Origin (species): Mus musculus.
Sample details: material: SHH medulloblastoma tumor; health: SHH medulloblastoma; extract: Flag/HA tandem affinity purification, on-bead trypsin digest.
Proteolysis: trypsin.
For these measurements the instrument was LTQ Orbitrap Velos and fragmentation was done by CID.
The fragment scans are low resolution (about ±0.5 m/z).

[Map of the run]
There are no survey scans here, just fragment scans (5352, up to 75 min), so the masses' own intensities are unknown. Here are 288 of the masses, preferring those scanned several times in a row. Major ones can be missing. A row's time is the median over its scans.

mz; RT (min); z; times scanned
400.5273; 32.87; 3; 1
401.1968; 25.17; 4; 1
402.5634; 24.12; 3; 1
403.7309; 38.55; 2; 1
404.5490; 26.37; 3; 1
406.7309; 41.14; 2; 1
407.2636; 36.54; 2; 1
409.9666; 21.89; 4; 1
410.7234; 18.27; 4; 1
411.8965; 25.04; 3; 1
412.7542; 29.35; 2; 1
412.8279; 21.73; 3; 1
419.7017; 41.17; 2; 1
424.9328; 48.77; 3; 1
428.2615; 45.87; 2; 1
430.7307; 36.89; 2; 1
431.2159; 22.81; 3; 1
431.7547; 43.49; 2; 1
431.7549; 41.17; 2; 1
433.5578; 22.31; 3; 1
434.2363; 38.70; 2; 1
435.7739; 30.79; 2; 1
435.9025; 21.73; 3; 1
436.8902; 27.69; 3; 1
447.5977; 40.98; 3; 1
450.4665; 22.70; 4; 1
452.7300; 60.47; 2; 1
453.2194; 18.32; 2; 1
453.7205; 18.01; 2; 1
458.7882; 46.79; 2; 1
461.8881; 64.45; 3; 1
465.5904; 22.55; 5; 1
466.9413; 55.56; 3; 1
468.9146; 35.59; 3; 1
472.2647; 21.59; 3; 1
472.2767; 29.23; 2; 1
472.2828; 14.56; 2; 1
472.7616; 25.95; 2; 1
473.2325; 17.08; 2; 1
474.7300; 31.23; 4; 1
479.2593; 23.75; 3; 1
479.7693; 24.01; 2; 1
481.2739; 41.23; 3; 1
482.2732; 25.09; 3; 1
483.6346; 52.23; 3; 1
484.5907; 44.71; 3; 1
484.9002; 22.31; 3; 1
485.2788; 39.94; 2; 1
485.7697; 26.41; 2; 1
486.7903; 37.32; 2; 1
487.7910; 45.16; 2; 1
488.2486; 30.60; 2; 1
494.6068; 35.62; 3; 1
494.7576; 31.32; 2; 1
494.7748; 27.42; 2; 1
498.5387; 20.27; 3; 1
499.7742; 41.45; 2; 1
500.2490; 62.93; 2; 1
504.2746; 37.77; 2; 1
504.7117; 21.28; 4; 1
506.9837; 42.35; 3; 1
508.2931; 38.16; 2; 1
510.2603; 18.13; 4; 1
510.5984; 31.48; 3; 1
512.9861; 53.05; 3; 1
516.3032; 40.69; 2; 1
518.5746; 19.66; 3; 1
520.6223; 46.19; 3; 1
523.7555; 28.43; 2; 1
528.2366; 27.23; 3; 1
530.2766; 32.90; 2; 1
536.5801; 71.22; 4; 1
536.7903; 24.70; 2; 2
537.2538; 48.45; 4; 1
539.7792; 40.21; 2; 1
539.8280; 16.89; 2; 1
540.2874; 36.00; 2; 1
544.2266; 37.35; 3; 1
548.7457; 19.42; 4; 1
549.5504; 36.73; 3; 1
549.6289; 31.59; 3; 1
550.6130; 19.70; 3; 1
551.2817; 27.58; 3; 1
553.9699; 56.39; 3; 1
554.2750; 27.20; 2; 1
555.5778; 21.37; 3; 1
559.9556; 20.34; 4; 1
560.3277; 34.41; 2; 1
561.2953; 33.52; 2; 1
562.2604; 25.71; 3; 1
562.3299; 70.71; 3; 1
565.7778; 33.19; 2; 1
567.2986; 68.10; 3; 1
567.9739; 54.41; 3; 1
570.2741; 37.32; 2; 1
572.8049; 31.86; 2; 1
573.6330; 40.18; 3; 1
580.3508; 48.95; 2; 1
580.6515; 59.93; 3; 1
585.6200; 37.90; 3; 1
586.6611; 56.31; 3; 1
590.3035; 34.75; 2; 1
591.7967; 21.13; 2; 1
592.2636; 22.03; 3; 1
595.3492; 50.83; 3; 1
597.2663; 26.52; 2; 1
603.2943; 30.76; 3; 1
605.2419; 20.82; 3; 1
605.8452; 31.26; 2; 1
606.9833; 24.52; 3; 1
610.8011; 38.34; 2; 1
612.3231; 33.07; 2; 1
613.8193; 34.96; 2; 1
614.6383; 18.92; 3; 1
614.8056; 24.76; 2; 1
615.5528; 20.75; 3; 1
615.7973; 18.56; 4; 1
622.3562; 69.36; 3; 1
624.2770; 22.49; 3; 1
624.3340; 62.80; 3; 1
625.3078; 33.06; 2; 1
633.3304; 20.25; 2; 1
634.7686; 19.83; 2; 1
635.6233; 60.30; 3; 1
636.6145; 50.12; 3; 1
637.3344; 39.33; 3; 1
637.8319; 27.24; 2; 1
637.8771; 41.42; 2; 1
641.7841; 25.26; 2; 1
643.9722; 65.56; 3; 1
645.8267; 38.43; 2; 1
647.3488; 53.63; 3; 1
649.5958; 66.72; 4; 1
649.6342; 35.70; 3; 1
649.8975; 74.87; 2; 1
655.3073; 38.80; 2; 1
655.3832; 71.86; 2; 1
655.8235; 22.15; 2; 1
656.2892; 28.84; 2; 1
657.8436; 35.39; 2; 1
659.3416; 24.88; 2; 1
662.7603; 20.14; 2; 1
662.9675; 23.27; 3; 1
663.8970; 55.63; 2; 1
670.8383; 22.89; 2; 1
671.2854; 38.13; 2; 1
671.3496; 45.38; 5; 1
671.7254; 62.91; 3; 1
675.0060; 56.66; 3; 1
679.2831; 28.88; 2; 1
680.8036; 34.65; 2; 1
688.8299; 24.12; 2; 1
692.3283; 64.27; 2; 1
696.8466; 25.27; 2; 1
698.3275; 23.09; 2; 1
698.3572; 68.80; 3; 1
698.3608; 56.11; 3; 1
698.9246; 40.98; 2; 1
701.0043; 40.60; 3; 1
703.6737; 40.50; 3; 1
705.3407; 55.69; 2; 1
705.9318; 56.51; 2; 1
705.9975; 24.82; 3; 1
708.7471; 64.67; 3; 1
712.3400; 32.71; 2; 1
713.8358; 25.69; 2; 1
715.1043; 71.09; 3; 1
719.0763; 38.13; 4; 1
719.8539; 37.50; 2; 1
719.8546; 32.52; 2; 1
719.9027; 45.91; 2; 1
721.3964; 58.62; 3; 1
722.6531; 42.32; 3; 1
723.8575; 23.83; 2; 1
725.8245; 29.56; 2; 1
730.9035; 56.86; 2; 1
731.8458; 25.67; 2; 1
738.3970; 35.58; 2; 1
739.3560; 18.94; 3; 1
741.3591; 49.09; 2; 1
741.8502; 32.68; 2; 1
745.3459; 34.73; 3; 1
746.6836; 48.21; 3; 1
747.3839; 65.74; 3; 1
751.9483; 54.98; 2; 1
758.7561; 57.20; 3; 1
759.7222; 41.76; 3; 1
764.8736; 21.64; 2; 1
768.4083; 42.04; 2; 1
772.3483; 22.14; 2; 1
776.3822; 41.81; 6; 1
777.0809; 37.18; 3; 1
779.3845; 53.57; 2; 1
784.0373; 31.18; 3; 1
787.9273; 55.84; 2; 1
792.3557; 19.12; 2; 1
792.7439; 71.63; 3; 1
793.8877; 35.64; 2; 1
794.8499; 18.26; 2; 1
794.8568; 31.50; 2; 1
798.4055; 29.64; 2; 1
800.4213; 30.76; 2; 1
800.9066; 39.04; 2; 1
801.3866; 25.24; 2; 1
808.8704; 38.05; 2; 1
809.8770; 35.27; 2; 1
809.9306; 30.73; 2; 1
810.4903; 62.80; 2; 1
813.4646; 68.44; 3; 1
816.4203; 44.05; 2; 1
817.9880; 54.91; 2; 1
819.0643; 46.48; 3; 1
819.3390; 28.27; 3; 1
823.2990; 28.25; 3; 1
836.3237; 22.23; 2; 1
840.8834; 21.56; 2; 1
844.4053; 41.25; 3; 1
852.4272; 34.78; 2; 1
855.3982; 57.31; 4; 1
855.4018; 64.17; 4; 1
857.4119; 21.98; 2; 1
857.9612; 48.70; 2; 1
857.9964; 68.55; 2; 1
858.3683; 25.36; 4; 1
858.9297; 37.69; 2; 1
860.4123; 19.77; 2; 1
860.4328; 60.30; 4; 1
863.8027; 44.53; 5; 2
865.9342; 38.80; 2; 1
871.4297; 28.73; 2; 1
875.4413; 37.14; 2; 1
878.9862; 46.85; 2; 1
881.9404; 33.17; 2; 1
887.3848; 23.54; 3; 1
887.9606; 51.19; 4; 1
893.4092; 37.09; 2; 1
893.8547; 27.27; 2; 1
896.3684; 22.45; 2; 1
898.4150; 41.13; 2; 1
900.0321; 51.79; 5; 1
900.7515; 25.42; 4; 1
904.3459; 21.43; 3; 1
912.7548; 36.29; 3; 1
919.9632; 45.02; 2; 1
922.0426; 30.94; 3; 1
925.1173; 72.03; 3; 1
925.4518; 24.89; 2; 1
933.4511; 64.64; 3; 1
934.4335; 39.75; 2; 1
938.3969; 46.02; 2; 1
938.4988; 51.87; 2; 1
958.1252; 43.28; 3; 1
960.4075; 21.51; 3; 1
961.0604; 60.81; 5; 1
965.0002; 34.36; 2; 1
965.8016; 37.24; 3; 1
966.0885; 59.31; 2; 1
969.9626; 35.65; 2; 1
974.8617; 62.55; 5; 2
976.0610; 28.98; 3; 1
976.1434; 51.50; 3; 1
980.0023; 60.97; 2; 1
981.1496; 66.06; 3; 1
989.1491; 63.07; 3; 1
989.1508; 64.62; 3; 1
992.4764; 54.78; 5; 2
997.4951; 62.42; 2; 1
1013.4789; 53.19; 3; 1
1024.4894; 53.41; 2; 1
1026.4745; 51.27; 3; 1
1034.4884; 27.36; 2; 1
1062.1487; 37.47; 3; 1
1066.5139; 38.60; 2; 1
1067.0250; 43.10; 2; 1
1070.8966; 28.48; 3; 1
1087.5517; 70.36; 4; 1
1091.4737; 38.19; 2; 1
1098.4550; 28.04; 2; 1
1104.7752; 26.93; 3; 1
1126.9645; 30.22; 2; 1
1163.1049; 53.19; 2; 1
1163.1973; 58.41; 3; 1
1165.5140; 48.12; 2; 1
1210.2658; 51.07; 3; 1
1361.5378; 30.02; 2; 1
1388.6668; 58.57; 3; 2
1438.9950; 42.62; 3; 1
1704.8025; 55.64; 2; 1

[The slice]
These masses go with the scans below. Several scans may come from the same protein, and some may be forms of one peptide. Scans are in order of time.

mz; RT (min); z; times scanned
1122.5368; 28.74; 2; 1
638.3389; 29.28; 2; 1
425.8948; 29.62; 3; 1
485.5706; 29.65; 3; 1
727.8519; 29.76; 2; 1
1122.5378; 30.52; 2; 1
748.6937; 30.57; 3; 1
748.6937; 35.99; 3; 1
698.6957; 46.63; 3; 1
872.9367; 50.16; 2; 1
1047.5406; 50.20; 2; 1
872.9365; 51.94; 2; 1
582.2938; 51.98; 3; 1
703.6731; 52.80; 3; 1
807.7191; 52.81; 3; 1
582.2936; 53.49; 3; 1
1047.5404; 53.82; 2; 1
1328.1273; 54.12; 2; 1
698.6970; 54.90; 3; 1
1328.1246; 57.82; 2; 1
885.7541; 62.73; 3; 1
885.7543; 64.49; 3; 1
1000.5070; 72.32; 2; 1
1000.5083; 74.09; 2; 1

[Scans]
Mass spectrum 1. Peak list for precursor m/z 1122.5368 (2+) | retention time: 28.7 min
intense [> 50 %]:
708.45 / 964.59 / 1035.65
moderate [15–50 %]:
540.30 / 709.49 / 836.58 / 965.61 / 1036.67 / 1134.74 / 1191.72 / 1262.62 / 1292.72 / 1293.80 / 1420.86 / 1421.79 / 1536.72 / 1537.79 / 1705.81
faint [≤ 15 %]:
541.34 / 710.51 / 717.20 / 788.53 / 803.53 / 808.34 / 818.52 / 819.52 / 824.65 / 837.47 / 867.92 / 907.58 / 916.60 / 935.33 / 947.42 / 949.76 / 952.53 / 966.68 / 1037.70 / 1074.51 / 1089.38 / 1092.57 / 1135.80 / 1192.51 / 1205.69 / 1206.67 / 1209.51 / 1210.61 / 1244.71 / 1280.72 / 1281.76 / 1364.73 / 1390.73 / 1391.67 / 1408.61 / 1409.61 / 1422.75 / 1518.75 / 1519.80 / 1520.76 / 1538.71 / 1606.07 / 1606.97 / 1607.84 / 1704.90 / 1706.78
Peptide: TASSYEGGAGASAVAGAQPAPGGGPR
Certainty: 0.99
Next best: none in contention
Fragment assignments: 540.30: y6, 541.34: y6 isotope, 708.45: y8, 709.49: y8 isotope, 803.53: y20++, 818.52: y9-H2O, 819.52: y9-NH3, 836.58: y9, 837.47: y9 isotope, 907.58: y10, 949.76: y22++, 952.53: b11, 964.59: y11, 965.61: y11 isotope, 1035.65: y12, 1036.67: y12 isotope, 1092.57: b13-H2O, 1134.74: y13, 1135.80: y13 isotope, 1191.72: b14-H2O, 1205.69: y14, 1206.67: y14 isotope, 1209.51: b14, 1262.62: b15-H2O, 1280.72: b15, 1292.72: y15, 1293.80: y15 isotope, 1390.73: b17-H2O, 1408.61: b17, 1420.86: y17, 1421.79: y17 isotope, 1518.75: b18-H2O, 1536.72: b18, 1537.79: b18 isotope, 1606.07: y20, 1606.97: y20 isotope, 1704.90: b20, 1705.81: b20 isotope

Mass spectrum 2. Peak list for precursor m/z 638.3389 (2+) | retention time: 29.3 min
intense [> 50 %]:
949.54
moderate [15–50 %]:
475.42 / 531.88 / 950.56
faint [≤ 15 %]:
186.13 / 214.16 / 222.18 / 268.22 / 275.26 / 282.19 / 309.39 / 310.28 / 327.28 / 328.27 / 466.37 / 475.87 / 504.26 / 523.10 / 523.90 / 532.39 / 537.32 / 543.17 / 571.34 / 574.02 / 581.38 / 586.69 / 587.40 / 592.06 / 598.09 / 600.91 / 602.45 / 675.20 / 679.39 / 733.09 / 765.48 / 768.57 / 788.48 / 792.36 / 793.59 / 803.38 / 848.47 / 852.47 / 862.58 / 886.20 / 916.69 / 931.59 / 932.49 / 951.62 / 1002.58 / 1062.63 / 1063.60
Peptide: NVIPSFNNDKK
Certainty: 0.99
Next best: none in contention
Fragment assignments: 186.13: a2, 214.16: b2, 327.28: b3, 475.42: y8++, 531.88: y9++, 852.47: y7, 931.59: y8-H2O, 932.49: y8-NH3, 949.54: y8, 950.56: y8 isotope, 1062.63: y9, 1063.60: y9 isotope

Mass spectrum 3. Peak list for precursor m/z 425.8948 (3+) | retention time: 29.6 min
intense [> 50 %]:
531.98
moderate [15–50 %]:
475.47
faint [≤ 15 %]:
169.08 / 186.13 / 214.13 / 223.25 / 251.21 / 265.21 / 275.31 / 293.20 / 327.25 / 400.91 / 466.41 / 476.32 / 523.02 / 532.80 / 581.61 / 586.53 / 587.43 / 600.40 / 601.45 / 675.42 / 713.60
Same neutral mass as scan 2, at another charge and at about the same time. The peaks in common include scan 2's b2, b3, y8++ and y9++.
Peptide: NVIPSFNNDKK
Certainty: 0.90
Next best: none in contention
Fragment assignments: 186.13: a2, 214.13: b2, 327.25: b3, 466.41: y8-H2O++, 475.47: y8++, 523.02: y9-H2O++, 531.98: y9++, 581.61: y10++, 600.40: y5-H2O, 601.45: y5-H2O isotope

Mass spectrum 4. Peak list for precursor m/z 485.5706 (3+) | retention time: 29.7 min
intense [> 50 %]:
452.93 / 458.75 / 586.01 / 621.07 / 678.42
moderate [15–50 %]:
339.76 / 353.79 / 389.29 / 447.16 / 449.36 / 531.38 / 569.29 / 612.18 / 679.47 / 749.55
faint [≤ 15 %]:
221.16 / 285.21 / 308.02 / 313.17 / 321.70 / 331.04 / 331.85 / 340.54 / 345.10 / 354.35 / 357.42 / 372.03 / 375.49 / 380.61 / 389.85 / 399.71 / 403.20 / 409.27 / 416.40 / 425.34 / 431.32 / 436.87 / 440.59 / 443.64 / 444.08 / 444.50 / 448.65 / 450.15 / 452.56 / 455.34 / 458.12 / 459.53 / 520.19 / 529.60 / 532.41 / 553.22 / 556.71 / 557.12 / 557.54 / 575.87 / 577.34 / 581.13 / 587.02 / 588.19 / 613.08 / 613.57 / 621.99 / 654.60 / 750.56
Peptide: M(ox)HGLNHAFDQLR
Certainty: 0.98
Next best: none in contention
Fragment assignments: 285.21: b2, 339.76: y5++, 353.79: b6++, 375.49: y6++, 389.29: b7++, 416.40: y3, 455.34: b4, 531.38: y4, 532.41: y4 isotope, 557.54: y9++, 569.29: b5, 586.01: y10++, 654.60: y11++, 678.42: y5, 679.47: y5 isotope, 749.55: y6, 750.56: y6 isotope

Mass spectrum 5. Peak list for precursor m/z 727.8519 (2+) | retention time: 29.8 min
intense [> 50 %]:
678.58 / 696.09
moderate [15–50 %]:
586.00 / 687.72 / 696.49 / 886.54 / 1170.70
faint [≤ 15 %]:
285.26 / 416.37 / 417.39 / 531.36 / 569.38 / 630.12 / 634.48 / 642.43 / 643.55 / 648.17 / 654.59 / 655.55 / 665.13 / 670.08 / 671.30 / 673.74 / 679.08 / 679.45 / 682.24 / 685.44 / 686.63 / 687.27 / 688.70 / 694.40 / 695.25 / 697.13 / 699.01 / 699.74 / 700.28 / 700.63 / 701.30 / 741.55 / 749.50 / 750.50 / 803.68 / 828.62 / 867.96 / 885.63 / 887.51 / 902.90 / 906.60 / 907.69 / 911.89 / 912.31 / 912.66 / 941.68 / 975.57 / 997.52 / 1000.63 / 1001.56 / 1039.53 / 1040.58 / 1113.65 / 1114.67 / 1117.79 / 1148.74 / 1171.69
The same neutral mass as scan 4, in a different charge state and at about the same time. Recurring here: scan 4's b2, b5, y3, y4, y5, y6, y10++ and y11++.
Peptide: M(ox)HGLNHAFDQLR
Certainty: 0.99
Next best: none in contention
Fragment assignments: 285.26: b2, 416.37: y3, 417.39: y3 isotope, 531.36: y4, 569.38: b5, 586.00: y10++, 654.59: y11++, 678.58: y5, 749.50: y6, 750.50: y6 isotope, 886.54: y7, 887.51: y7 isotope, 1000.63: y8, 1001.56: y8 isotope, 1039.53: b9, 1040.58: b9 isotope, 1113.65: y9, 1114.67: y9 isotope, 1170.70: y10, 1171.69: y10 isotope

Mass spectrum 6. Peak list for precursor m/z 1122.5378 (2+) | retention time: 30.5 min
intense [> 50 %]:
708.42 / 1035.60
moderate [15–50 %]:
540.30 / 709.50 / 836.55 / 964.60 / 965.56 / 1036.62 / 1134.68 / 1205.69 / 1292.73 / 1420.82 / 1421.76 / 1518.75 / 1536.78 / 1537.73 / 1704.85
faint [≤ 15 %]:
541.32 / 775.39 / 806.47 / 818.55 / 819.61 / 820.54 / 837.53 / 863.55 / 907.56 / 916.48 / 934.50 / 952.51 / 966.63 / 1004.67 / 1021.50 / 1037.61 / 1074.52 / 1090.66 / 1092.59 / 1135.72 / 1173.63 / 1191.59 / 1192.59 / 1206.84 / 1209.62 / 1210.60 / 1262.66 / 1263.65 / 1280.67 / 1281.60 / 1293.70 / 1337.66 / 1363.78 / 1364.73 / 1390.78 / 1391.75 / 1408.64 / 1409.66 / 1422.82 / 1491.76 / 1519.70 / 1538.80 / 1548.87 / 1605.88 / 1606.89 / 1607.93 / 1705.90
Same precursor as scan 1, but 2 min later. The peaks in common include that scan's y10, y11, y12, y13, y14, y15, y17 and y20.
Peptide: TASSYEGGAGASAVAGAQPAPGGGPR
Certainty: 0.99
Next best: none in contention
Fragment assignments: 540.30: y6, 541.32: y6 isotope, 708.42: y8, 709.50: y8 isotope, 806.47: b9-H2O, 818.55: y9-H2O, 836.55: y9, 837.53: y9 isotope, 863.55: b10-H2O, 907.56: y10, 934.50: b11-H2O, 952.51: b11, 964.60: y11, 965.56: y11 isotope, 1021.50: b12-H2O, 1035.60: y12, 1036.62: y12 isotope, 1092.59: b13-H2O, 1134.68: y13, 1135.72: y13 isotope, 1191.59: b14-H2O, 1205.69: y14, 1206.84: y14 isotope, 1209.62: b14, 1210.60: b14 isotope, 1262.66: b15-H2O, 1280.67: b15, 1281.60: b15 isotope, 1292.73: y15, 1293.70: y15 isotope, 1337.66: b16, 1363.78: y16, 1390.78: b17-H2O, 1391.75: b17-H2O isotope, 1408.64: b17, 1409.66: b17 isotope, 1420.82: y17, 1421.76: y17 isotope, 1491.76: y18, 1518.75: b18-H2O, 1536.78: b18, 1537.73: b18 isotope, 1548.87: y19, 1605.88: y20, 1606.89: y20 isotope, 1704.85: b20, 1705.90: b20 isotope

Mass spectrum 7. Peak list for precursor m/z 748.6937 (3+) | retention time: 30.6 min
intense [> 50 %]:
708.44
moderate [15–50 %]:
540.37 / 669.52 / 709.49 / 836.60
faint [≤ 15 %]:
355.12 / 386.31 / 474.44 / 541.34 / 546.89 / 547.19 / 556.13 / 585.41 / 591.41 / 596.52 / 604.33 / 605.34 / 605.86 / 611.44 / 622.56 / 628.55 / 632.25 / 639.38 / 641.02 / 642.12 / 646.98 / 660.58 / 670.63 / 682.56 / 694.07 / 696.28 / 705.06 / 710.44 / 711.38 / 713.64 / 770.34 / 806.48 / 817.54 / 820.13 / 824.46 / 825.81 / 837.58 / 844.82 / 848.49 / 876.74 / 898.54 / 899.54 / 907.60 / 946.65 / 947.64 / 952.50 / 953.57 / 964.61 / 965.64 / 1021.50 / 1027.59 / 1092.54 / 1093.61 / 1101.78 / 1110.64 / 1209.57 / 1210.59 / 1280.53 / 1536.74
Same neutral mass as scan 1, in a different charge state, but 2 min later. The peaks in common include scan 1's b11, b14, b18, y6, y8, y9, y10 and y11.
Peptide: TASSYEGGAGASAVAGAQPAPGGGPR
Certainty: 0.99
Next best: none in contention
Fragment assignments: 386.31: y4, 540.37: y6, 541.34: y6 isotope, 605.34: b14++, 611.44: y7, 639.38: b6, 641.02: b15++, 646.98: y15++, 669.52: b16++, 682.56: y16++, 696.28: b7, 705.06: b17++, 708.44: y8, 709.49: y8 isotope, 806.48: b9-H2O, 817.54: b19++, 824.46: b9, 836.60: y9, 837.58: y9 isotope, 907.60: y10, 946.65: y11-H2O, 947.64: y11-NH3, 952.50: b11, 953.57: b11 isotope, 964.61: y11, 965.64: y11 isotope, 1021.50: b12-H2O, 1092.54: b13-H2O, 1093.61: b13-H2O isotope, 1110.64: b13, 1209.57: b14, 1210.59: b14 isotope, 1536.74: b18

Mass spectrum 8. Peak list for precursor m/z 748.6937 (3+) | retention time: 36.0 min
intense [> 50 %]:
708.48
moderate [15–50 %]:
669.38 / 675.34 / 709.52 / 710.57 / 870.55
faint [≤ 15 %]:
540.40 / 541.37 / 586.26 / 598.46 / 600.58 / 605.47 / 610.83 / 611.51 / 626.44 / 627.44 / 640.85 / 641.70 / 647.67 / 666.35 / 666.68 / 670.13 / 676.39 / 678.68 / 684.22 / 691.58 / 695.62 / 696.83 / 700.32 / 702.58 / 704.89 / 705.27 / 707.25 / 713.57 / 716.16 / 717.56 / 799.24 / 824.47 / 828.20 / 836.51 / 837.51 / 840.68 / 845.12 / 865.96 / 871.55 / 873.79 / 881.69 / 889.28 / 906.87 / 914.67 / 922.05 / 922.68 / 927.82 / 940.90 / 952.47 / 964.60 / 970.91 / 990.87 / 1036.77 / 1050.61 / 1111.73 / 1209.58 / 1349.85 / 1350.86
Same precursor as scan 7, but 5 min later. Recurring here: scan 7's b15++, b16++, b17++, y6, y7, y8, y9 and y11.
Peptide: TASSYEGGAGASAVAGAQPAPGGGPR
Certainty: 0.90
Next best: none in contention
Fragment assignments: 540.40: y6, 605.47: b14++, 611.51: y7, 640.85: b15++, 669.38: b16++, 704.89: b17++, 708.48: y8, 709.52: y8 isotope, 824.47: b9, 836.51: y9, 837.51: y9 isotope, 952.47: b11, 964.60: y11, 1036.77: y24++, 1209.58: b14

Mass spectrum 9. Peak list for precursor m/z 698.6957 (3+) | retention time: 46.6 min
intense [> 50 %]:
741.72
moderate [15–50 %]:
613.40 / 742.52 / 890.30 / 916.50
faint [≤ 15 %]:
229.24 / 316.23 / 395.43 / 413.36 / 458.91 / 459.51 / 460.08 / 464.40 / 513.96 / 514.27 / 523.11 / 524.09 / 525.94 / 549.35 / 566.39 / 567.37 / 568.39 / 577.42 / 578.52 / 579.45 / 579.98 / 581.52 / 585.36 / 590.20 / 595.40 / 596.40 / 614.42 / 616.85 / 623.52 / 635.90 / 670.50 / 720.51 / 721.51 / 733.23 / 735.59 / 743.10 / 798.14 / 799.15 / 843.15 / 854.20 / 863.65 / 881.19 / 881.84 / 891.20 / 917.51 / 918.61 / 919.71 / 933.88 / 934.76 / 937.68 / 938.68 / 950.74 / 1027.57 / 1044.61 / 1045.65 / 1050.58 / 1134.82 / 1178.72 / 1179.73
Peptide: DLSPSLPGGILQPVQEDNSK
Certainty: 0.99
Next best: none in contention
Fragment assignments: 316.23: b3, 458.91: y8++, 525.94: b11++, 579.45: y10++, 595.40: b6-H2O, 596.40: b6-H2O isotope, 613.40: b6, 614.42: b6 isotope, 635.90: y11++, 720.51: y6, 721.51: y6 isotope, 741.72: y14++, 890.30: y17++, 916.50: y8, 917.51: y8 isotope, 933.88: y18++, 937.68: b10, 938.68: b10 isotope, 1044.61: y9, 1050.58: b11, 1178.72: b12, 1179.73: b12 isotope

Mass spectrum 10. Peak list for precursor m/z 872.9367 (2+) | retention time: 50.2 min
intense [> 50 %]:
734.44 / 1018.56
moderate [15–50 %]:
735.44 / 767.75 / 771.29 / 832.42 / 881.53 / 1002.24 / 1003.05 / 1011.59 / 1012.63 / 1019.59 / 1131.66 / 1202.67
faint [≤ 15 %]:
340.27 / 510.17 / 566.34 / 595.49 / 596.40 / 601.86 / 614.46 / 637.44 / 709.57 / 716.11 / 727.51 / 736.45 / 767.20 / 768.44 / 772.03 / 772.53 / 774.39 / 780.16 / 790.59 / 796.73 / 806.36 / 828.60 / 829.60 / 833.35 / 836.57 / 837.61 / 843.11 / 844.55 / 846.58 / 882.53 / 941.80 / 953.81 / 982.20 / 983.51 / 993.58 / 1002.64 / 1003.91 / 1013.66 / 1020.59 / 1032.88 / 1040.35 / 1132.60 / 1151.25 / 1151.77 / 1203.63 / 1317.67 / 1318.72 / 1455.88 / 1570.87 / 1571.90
Peptide: SVQLDALHFPAFEDR
Certainty: 0.99
Next best: none in contention
Fragment assignments: 566.34: y4, 596.40: b6-H2O, 601.86: y10++, 614.46: b6, 637.44: y5, 709.57: b7-H2O, 716.11: y12++, 727.51: b7, 734.44: y6, 735.44: y6 isotope, 780.16: y13++, 829.60: y14++, 836.57: a8, 846.58: b8-H2O, 881.53: y7, 882.53: y7 isotope, 993.58: b9-H2O, 1011.59: b9, 1012.63: b9 isotope, 1018.56: y8, 1019.59: y8 isotope, 1131.66: y9, 1132.60: y9 isotope, 1151.77: a11, 1202.67: y10, 1203.63: y10 isotope, 1317.67: y11, 1318.72: y11 isotope, 1455.88: b13, 1570.87: b14, 1571.90: b14 isotope

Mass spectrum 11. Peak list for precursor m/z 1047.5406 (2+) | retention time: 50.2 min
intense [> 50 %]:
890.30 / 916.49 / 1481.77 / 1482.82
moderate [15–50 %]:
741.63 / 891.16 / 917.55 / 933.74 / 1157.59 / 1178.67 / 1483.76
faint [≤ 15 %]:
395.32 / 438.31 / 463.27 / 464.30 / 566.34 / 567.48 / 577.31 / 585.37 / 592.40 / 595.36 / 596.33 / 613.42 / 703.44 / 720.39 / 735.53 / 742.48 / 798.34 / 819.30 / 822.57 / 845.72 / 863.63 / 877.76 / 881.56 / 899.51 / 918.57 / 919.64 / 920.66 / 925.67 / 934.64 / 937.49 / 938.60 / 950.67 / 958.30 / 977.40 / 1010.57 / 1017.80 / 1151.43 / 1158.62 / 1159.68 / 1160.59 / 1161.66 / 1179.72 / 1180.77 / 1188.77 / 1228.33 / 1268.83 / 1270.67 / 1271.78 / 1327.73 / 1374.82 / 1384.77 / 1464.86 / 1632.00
The same neutral mass as scan 9, in a different charge state, but 4 min later. Recurring here: that scan's b6, b10, b12, y6, y8, y14++, y17++ and y18++.
Peptide: DLSPSLPGGILQPVQEDNSK
Certainty: 0.99
Next best: none in contention
Fragment assignments: 395.32: b4-H2O, 463.27: y4, 585.37: a6, 592.40: y5, 595.36: b6-H2O, 613.42: b6, 720.39: y6, 741.63: y14++, 798.34: y15++, 819.30: y7, 890.30: y17++, 899.51: y8-NH3, 916.49: y8, 917.55: y8 isotope, 933.74: y18++, 937.49: b10, 1157.59: y10, 1158.62: y10 isotope, 1160.59: b12-H2O, 1178.67: b12, 1179.72: b12 isotope, 1270.67: y11, 1327.73: y12, 1374.82: b14, 1384.77: y13, 1464.86: y14-NH3, 1481.77: y14, 1482.82: y14 isotope, 1632.00: b16

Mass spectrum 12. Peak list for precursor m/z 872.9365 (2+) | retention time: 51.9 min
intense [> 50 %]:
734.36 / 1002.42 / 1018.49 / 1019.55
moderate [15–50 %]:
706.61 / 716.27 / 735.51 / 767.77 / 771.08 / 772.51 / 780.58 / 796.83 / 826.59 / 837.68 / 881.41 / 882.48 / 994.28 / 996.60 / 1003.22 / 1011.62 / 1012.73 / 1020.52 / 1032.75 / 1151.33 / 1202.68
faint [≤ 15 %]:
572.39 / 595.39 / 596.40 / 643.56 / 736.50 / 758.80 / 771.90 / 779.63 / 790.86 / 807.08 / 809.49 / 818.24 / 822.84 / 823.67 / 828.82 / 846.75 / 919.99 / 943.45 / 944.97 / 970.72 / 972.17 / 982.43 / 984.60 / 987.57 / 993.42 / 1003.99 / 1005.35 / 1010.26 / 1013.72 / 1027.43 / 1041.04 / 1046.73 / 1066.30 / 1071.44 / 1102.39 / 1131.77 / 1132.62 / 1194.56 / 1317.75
Same precursor as scan 10, but 2 min later. Shared peaks include scan 10's b9, y6, y7, y8, y10 and y11.
Peptide: SVQLDALHFPAFEDR
Certainty: 0.99
Next best: none in contention
Fragment assignments: 596.40: b6-H2O, 734.36: y6, 735.51: y6 isotope, 881.41: y7, 882.48: y7 isotope, 1011.62: b9, 1012.73: b9 isotope, 1018.49: y8, 1019.55: y8 isotope, 1202.68: y10, 1317.75: y11

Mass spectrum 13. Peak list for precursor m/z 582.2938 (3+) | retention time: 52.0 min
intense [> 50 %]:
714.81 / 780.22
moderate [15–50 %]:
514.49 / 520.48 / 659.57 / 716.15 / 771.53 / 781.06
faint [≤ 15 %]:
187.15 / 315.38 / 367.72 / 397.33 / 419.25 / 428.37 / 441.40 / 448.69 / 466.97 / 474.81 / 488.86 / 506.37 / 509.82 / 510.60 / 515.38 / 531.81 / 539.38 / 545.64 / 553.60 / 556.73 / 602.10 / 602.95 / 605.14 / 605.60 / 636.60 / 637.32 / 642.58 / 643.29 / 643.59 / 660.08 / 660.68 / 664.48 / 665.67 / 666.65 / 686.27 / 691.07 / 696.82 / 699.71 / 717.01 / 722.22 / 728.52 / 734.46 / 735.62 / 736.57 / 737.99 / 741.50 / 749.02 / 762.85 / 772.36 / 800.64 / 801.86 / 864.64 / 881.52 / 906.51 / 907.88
The same neutral mass as scan 10, at another charge, but 2 min later. Recurring here: scan 10's y5, y6, y7, y10++, y12++ and y13++.
Peptide: SVQLDALHFPAFEDR
Certainty: 0.99
Next best: none in contention
Fragment assignments: 187.15: b2, 315.38: b3, 441.40: y7++, 509.82: y8++, 520.48: y13+++, 553.60: y14+++, 602.10: y10++, 637.32: y5, 659.57: y11++, 716.15: y12++, 734.46: y6, 735.62: y6 isotope, 780.22: y13++, 881.52: y7

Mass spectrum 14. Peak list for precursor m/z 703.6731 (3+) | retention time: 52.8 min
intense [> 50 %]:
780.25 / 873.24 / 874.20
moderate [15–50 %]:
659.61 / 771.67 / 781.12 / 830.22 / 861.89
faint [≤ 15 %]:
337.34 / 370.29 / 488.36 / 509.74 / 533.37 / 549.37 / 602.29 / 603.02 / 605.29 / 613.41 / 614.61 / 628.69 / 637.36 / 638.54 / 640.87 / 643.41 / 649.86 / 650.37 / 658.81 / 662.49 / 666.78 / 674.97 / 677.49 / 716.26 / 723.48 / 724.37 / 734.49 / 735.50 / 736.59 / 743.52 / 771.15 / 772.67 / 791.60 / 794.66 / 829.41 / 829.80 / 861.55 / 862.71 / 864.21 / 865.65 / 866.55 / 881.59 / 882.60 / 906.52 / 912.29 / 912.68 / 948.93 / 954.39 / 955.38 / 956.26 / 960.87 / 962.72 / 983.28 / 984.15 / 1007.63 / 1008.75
Against scan 13, the neutral mass is about 364.14 Da heavier. Shared peaks include scan 13's y5, y6, y10++, y11++ and y13++.
Peptide: SGGYSVQLDALHFPAFEDR
Certainty: 0.99
Next best: none in contention
Fragment assignments: 602.29: y10++, 637.36: y5, 659.61: y11++, 716.26: y6-H2O or y12++, 734.49: y6, 780.25: y13++, 829.80: y14++, 873.24: y15++, 983.28: y17++

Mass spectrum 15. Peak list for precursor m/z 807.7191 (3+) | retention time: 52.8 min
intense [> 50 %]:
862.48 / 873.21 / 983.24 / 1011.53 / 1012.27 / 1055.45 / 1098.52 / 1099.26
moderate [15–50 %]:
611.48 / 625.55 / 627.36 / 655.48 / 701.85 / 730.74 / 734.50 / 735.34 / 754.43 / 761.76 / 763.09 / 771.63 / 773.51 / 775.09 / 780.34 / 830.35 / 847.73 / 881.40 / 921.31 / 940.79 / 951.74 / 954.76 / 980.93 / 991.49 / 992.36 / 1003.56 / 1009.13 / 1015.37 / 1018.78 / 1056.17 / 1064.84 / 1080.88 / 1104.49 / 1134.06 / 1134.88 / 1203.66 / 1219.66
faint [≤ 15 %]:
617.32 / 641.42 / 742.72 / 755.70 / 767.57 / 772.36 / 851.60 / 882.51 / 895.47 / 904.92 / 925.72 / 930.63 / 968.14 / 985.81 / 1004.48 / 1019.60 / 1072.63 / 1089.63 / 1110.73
Against scan 14, the neutral mass is about 312.14 Da heavier. Recurring here: scan 14's y6, y15++ and y17++.
Peptide: GPASSGGYSVQLDALHFPAFEDR
Certainty: 0.99
Next best: none in contention
Fragment assignments: 734.50: y6, 873.21: y15++, 881.40: y7, 882.51: y7 isotope, 954.76: y16++, 983.24: y17++, 991.49: b11, 992.36: b11 isotope, 1011.53: y18++, 1055.45: y19++, 1098.52: y20++, 1104.49: b12, 1134.06: y21++, 1219.66: b13

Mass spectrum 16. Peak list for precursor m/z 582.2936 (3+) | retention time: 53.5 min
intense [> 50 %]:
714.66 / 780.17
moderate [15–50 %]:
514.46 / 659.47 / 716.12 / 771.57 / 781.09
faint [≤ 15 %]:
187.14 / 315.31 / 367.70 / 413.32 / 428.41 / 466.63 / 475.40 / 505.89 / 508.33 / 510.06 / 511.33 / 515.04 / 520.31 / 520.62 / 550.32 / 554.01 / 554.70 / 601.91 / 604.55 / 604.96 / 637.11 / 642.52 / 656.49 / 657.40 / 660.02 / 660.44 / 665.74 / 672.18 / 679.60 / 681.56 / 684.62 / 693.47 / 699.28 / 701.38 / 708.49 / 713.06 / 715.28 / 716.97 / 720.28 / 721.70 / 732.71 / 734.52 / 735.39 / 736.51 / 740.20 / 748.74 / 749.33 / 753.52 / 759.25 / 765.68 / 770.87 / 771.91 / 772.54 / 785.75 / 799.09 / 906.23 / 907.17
The same neutral mass as scan 10, in a different charge state, but 3 min later. The peaks in common include scan 10's y6, y10++, y12++ and y13++.
Peptide: SVQLDALHFPAFEDR
Certainty: 0.99
Next best: none in contention
Fragment assignments: 187.14: b2, 315.31: b3, 428.41: b4, 510.06: y8++, 514.46: y13-H2O+++, 520.31: y13+++, 601.91: y10++, 659.47: y11++, 716.12: y12++, 734.52: y6, 735.39: y6 isotope, 780.17: y13++

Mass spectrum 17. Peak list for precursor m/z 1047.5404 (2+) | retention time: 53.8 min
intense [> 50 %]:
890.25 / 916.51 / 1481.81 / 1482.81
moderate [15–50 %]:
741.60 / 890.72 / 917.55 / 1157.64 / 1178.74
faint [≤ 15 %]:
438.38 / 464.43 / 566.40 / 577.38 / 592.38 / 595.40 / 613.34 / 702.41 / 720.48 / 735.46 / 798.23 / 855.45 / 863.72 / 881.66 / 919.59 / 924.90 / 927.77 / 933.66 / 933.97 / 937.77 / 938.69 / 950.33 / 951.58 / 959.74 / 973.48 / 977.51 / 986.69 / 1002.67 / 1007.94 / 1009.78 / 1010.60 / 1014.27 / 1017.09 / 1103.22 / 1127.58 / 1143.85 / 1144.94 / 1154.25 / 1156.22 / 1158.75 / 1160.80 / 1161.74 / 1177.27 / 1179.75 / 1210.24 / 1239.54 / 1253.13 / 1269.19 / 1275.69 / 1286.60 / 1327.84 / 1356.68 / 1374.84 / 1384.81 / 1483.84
The same precursor as scan 11, but 4 min later. Shared peaks include that scan's y10, y12, y13, y14, y14++, y15++, y17++ and y18++.
Peptide: DLSPSLPGGILQPVQEDNSK
Certainty: 0.99
Next best: none in contention
Fragment assignments: 592.38: y5, 595.40: b6-H2O, 613.34: b6, 702.41: y6-H2O, 720.48: y6, 741.60: y14++, 798.23: y15++, 890.25: y17++, 916.51: y8, 917.55: y8 isotope, 919.59: b10-H2O, 933.66: y18++, 1157.64: y10, 1158.75: y10 isotope, 1160.80: b12-H2O, 1178.74: b12, 1179.75: b12 isotope, 1275.69: b13, 1327.84: y12, 1374.84: b14, 1384.81: y13, 1481.81: y14, 1482.81: y14 isotope

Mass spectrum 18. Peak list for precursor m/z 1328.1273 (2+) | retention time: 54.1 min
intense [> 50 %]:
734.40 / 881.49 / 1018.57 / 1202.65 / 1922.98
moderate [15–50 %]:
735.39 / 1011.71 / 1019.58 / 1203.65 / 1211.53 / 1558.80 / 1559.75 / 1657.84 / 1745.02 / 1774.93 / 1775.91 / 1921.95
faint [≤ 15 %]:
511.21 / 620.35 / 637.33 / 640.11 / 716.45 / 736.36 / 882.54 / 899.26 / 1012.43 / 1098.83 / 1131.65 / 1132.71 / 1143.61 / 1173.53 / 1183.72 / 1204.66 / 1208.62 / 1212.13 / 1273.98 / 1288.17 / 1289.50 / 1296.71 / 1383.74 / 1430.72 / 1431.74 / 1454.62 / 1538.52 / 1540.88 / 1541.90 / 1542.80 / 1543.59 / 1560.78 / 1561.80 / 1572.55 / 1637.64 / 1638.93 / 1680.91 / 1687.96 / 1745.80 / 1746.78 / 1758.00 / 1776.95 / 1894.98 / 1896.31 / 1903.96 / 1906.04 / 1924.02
Against scan 15, the neutral mass is about 234.10 Da heavier. Shared peaks include that scan's y6, y7, y18++ and y20++.
Peptide: FSGPASSGGYSVQLDALHFPAFEDR
Certainty: 0.99
Next best: none in contention
Fragment assignments: 620.35: y5-NH3, 637.33: y5, 734.40: y6, 735.39: y6 isotope, 881.49: y7, 882.54: y7 isotope, 1011.71: y18++, 1018.57: y8, 1019.58: y8 isotope, 1098.83: y20++, 1131.65: y9, 1132.71: y9 isotope, 1183.72: b23++, 1202.65: y10, 1203.65: y10 isotope, 1208.62: b13-NH3, 1211.53: y23++, 1430.72: y12, 1431.74: y12 isotope, 1540.88: y13-H2O, 1558.80: y13, 1559.75: y13 isotope, 1657.84: y14, 1745.02: y15, 1774.93: b18, 1775.91: b18 isotope, 1903.96: b19-H2O, 1921.95: b19, 1922.98: b19 isotope

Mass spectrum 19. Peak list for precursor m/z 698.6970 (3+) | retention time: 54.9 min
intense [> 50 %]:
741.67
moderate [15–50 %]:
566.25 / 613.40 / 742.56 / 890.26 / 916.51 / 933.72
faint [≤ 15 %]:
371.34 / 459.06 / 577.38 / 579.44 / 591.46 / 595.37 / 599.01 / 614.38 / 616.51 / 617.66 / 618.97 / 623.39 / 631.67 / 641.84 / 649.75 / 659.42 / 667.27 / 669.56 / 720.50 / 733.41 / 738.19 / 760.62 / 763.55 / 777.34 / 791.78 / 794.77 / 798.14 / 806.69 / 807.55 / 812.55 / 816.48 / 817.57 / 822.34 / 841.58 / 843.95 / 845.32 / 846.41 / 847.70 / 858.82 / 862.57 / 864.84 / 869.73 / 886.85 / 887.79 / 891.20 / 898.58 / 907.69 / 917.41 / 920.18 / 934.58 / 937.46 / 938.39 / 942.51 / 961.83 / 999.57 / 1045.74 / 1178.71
Same neutral mass as scan 11, at another charge, but 5 min later. The peaks in common include scan 11's b10, b12, y6, y8, y14++, y15++, y17++ and y18++.
Peptide: DLSPSLPGGILQPVQEDNSK
Certainty: 0.90
Next best: none in contention
Fragment assignments: 459.06: y8++, 579.44: y10++, 595.37: b6-H2O, 613.40: b6, 614.38: b6 isotope, 720.50: y6, 741.67: y14++, 798.14: y15++, 816.48: b16++, 841.58: y16++, 890.26: y17++, 898.58: y8-H2O, 916.51: y8, 917.41: y8 isotope, 933.72: y18++, 937.46: b10, 938.39: b10 isotope, 1178.71: b12

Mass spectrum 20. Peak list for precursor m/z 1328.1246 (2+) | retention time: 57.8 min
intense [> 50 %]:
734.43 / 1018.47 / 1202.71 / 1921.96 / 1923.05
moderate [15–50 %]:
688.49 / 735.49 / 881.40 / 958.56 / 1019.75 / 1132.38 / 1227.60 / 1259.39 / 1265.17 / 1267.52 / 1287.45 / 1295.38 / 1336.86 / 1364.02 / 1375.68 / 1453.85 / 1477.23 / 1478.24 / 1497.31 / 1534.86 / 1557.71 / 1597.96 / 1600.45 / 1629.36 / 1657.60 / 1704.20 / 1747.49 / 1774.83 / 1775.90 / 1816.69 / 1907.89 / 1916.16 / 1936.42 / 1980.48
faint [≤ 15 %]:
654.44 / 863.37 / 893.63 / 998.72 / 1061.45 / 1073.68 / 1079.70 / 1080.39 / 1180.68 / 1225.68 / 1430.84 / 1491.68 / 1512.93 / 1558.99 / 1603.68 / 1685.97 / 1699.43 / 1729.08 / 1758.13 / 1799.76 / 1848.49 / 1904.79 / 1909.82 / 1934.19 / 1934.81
The same precursor as scan 18, but 4 min later. Shared peaks include scan 18's b19, y6, y7, y8, y10, y12, y13 and y14.
Peptide: FSGPASSGGYSVQLDALHFPAFEDR
Certainty: 0.90
Next best: none in contention
Fragment assignments: 734.43: y6, 735.49: y6 isotope, 863.37: y7-H2O, 881.40: y7, 1018.47: y8, 1202.71: y10, 1225.68: b13, 1430.84: y12, 1453.85: b15, 1558.99: y13, 1657.60: y14, 1774.83: b18, 1904.79: b19-NH3, 1907.89: y16, 1921.96: b19, 1923.05: b19 isotope

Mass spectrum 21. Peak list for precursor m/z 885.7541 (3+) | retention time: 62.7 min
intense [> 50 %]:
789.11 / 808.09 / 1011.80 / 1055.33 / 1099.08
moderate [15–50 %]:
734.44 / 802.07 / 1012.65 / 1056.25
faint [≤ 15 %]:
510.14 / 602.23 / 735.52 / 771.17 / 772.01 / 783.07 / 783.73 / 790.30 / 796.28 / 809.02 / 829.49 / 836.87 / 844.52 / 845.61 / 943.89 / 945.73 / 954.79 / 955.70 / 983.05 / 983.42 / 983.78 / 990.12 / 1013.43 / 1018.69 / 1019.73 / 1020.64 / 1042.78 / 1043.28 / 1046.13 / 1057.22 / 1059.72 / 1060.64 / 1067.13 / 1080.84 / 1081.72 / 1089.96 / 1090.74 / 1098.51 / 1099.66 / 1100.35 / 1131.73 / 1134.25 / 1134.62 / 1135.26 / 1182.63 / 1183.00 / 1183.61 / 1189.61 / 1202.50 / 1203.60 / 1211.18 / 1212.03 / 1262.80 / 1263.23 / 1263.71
The same neutral mass as scan 18, at another charge, but 9 min later. Recurring here: scan 18's b23++, y6, y8, y9, y10, y18++, y20++ and y23++.
Peptide: FSGPASSGGYSVQLDALHFPAFEDR
Certainty: 0.99
Next best: none in contention
Fragment assignments: 734.44: y6, 735.52: y6 isotope, 789.11: y22+++, 808.09: y23+++, 829.49: y14++, 954.79: y16++, 983.05: y17++, 1011.80: y18++, 1018.69: y8, 1019.73: y8 isotope, 1055.33: y19++, 1098.51: y20++, 1131.73: y9, 1134.25: y21++, 1183.00: y22++, 1183.61: b23++, 1202.50: y10, 1211.18: y23++

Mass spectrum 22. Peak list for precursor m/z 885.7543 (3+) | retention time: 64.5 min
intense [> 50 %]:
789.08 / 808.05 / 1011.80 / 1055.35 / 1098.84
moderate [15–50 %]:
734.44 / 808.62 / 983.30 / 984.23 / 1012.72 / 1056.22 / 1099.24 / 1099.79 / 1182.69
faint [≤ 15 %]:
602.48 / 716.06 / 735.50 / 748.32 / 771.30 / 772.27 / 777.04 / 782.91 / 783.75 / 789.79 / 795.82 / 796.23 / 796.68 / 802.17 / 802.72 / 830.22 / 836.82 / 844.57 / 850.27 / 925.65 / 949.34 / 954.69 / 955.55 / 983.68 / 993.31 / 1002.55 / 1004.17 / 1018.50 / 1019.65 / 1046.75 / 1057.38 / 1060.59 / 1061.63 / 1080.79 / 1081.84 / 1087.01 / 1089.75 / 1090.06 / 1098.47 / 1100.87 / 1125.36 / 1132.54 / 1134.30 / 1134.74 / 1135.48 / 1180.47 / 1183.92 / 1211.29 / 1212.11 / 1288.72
The same precursor as scan 21, but 2 min later. The peaks in common include that scan's y17++, y18++, y19++, y20++, y22++, y22+++, y23++ and y23+++.
Peptide: FSGPASSGGYSVQLDALHFPAFEDR
Certainty: 0.99
Next best: none in contention
Fragment assignments: 716.06: y12++, 734.44: y6, 735.50: y6 isotope, 748.32: b9, 789.08: y22+++, 808.05: y23+++, 954.69: y16++, 983.30: y17++, 1011.80: y18++, 1018.50: y8, 1019.65: y8 isotope, 1055.35: y19++, 1098.84: y20++, 1182.69: y22++, 1211.29: y23++

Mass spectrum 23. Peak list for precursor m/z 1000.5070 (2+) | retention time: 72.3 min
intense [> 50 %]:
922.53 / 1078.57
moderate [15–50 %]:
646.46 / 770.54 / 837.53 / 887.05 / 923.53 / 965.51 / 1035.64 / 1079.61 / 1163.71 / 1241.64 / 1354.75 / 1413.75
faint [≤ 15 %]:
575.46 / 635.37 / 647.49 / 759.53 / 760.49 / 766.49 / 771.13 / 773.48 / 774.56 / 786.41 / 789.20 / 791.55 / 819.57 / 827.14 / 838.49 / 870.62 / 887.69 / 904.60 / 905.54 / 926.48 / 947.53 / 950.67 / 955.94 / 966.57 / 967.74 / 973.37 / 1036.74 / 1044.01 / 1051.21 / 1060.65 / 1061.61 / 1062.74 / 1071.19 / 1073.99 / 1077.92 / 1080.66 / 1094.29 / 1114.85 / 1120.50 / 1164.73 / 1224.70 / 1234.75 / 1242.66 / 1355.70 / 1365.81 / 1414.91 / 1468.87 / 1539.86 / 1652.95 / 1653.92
Peptide: YETLQMAQIYINALSEL
Certainty: 0.99
Next best: none in contention
Fragment assignments: 635.37: b5, 646.46: y6, 647.49: y6 isotope, 759.53: y7, 760.49: y7 isotope, 766.49: b6, 819.57: b7-H2O, 837.53: b7, 838.49: b7 isotope, 904.60: y8-H2O, 922.53: y8, 923.53: y8 isotope, 947.53: b8-H2O, 965.51: b8, 966.57: b8 isotope, 1035.64: y9, 1036.74: y9 isotope, 1060.65: b9-H2O, 1078.57: b9, 1079.61: b9 isotope, 1163.71: y10, 1164.73: y10 isotope, 1224.70: b10-NH3, 1234.75: y11, 1241.64: b10, 1242.66: b10 isotope, 1354.75: b11, 1355.70: b11 isotope, 1365.81: y12, 1468.87: b12, 1539.86: b13, 1652.95: b14, 1653.92: b14 isotope

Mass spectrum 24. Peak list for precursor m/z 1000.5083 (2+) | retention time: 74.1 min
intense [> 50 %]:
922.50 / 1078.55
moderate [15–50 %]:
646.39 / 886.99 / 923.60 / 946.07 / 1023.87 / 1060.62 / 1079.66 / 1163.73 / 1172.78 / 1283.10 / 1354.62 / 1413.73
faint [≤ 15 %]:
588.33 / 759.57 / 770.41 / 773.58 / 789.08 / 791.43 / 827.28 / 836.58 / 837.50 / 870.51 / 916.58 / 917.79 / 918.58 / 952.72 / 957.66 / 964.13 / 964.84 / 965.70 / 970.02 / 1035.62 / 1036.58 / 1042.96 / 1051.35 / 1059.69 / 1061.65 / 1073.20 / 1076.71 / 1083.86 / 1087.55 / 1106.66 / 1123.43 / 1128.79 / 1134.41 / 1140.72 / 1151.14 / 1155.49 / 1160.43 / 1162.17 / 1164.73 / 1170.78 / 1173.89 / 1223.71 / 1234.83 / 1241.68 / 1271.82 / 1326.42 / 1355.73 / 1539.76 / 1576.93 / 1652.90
The same precursor as scan 23, but 2 min later. Recurring here: scan 23's b13, b14, y6, y7, y8, y9, y10 and y11.
Peptide: YETLQMAQIYINALSEL
Certainty: 0.99
Next best: none in contention
Fragment assignments: 646.39: y6, 759.57: y7, 837.50: b7, 922.50: y8, 923.60: y8 isotope, 1035.62: y9, 1060.62: b9-H2O, 1061.65: b9-H2O isotope, 1078.55: b9, 1079.66: b9 isotope, 1163.73: y10, 1164.73: y10 isotope, 1223.71: b10-H2O, 1234.83: y11, 1241.68: b10, 1354.62: b11, 1355.73: b11 isotope, 1539.76: b13, 1652.90: b14

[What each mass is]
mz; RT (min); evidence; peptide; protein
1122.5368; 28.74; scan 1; TASSYEGGAGASAVAGAQPAPGGGPR; Atoh1
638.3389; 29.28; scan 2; NVIPSFNNDKK; Atoh1
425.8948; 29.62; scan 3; NVIPSFNNDKK; Atoh1
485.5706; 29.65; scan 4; M(ox)HGLNHAFDQLR; Atoh1
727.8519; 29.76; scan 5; M(ox)HGLNHAFDQLR; Atoh1
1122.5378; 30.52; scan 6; TASSYEGGAGASAVAGAQPAPGGGPR; Atoh1
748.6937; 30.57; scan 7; TASSYEGGAGASAVAGAQPAPGGGPR; Atoh1
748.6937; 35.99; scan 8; TASSYEGGAGASAVAGAQPAPGGGPR; Atoh1
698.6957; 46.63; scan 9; DLSPSLPGGILQPVQEDNSK; Atoh1
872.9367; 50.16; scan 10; SVQLDALHFPAFEDR; Atoh1
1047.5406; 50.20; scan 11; DLSPSLPGGILQPVQEDNSK; Atoh1
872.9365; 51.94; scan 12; SVQLDALHFPAFEDR; Atoh1
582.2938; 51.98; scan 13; SVQLDALHFPAFEDR; Atoh1
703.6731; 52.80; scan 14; SGGYSVQLDALHFPAFEDR; Atoh1
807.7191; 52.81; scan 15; GPASSGGYSVQLDALHFPAFEDR; Atoh1
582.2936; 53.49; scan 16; SVQLDALHFPAFEDR; Atoh1
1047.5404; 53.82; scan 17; DLSPSLPGGILQPVQEDNSK; Atoh1
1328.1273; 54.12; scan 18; FSGPASSGGYSVQLDALHFPAFEDR; Atoh1
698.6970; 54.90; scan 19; DLSPSLPGGILQPVQEDNSK; Atoh1
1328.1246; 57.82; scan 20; FSGPASSGGYSVQLDALHFPAFEDR; Atoh1
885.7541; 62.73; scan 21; FSGPASSGGYSVQLDALHFPAFEDR; Atoh1
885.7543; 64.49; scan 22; FSGPASSGGYSVQLDALHFPAFEDR; Atoh1
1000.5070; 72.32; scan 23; YETLQMAQIYINALSEL; Atoh1
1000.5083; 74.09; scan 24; YETLQMAQIYINALSEL; Atoh1

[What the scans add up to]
- Scans 1, 2, 3, 4, 5, 6, 7, 8, 9, 10, 11, 12, 13, 14, 15, 16, 17, 18, 19, 20, 21, 22, 23 and 24: 9 peptides of Transcription factor Atoh1 (Atoh1, P48985). These scans cover residues 169-191, 195-211, 237-262, 273-297 and 307-326 of its 351 residues.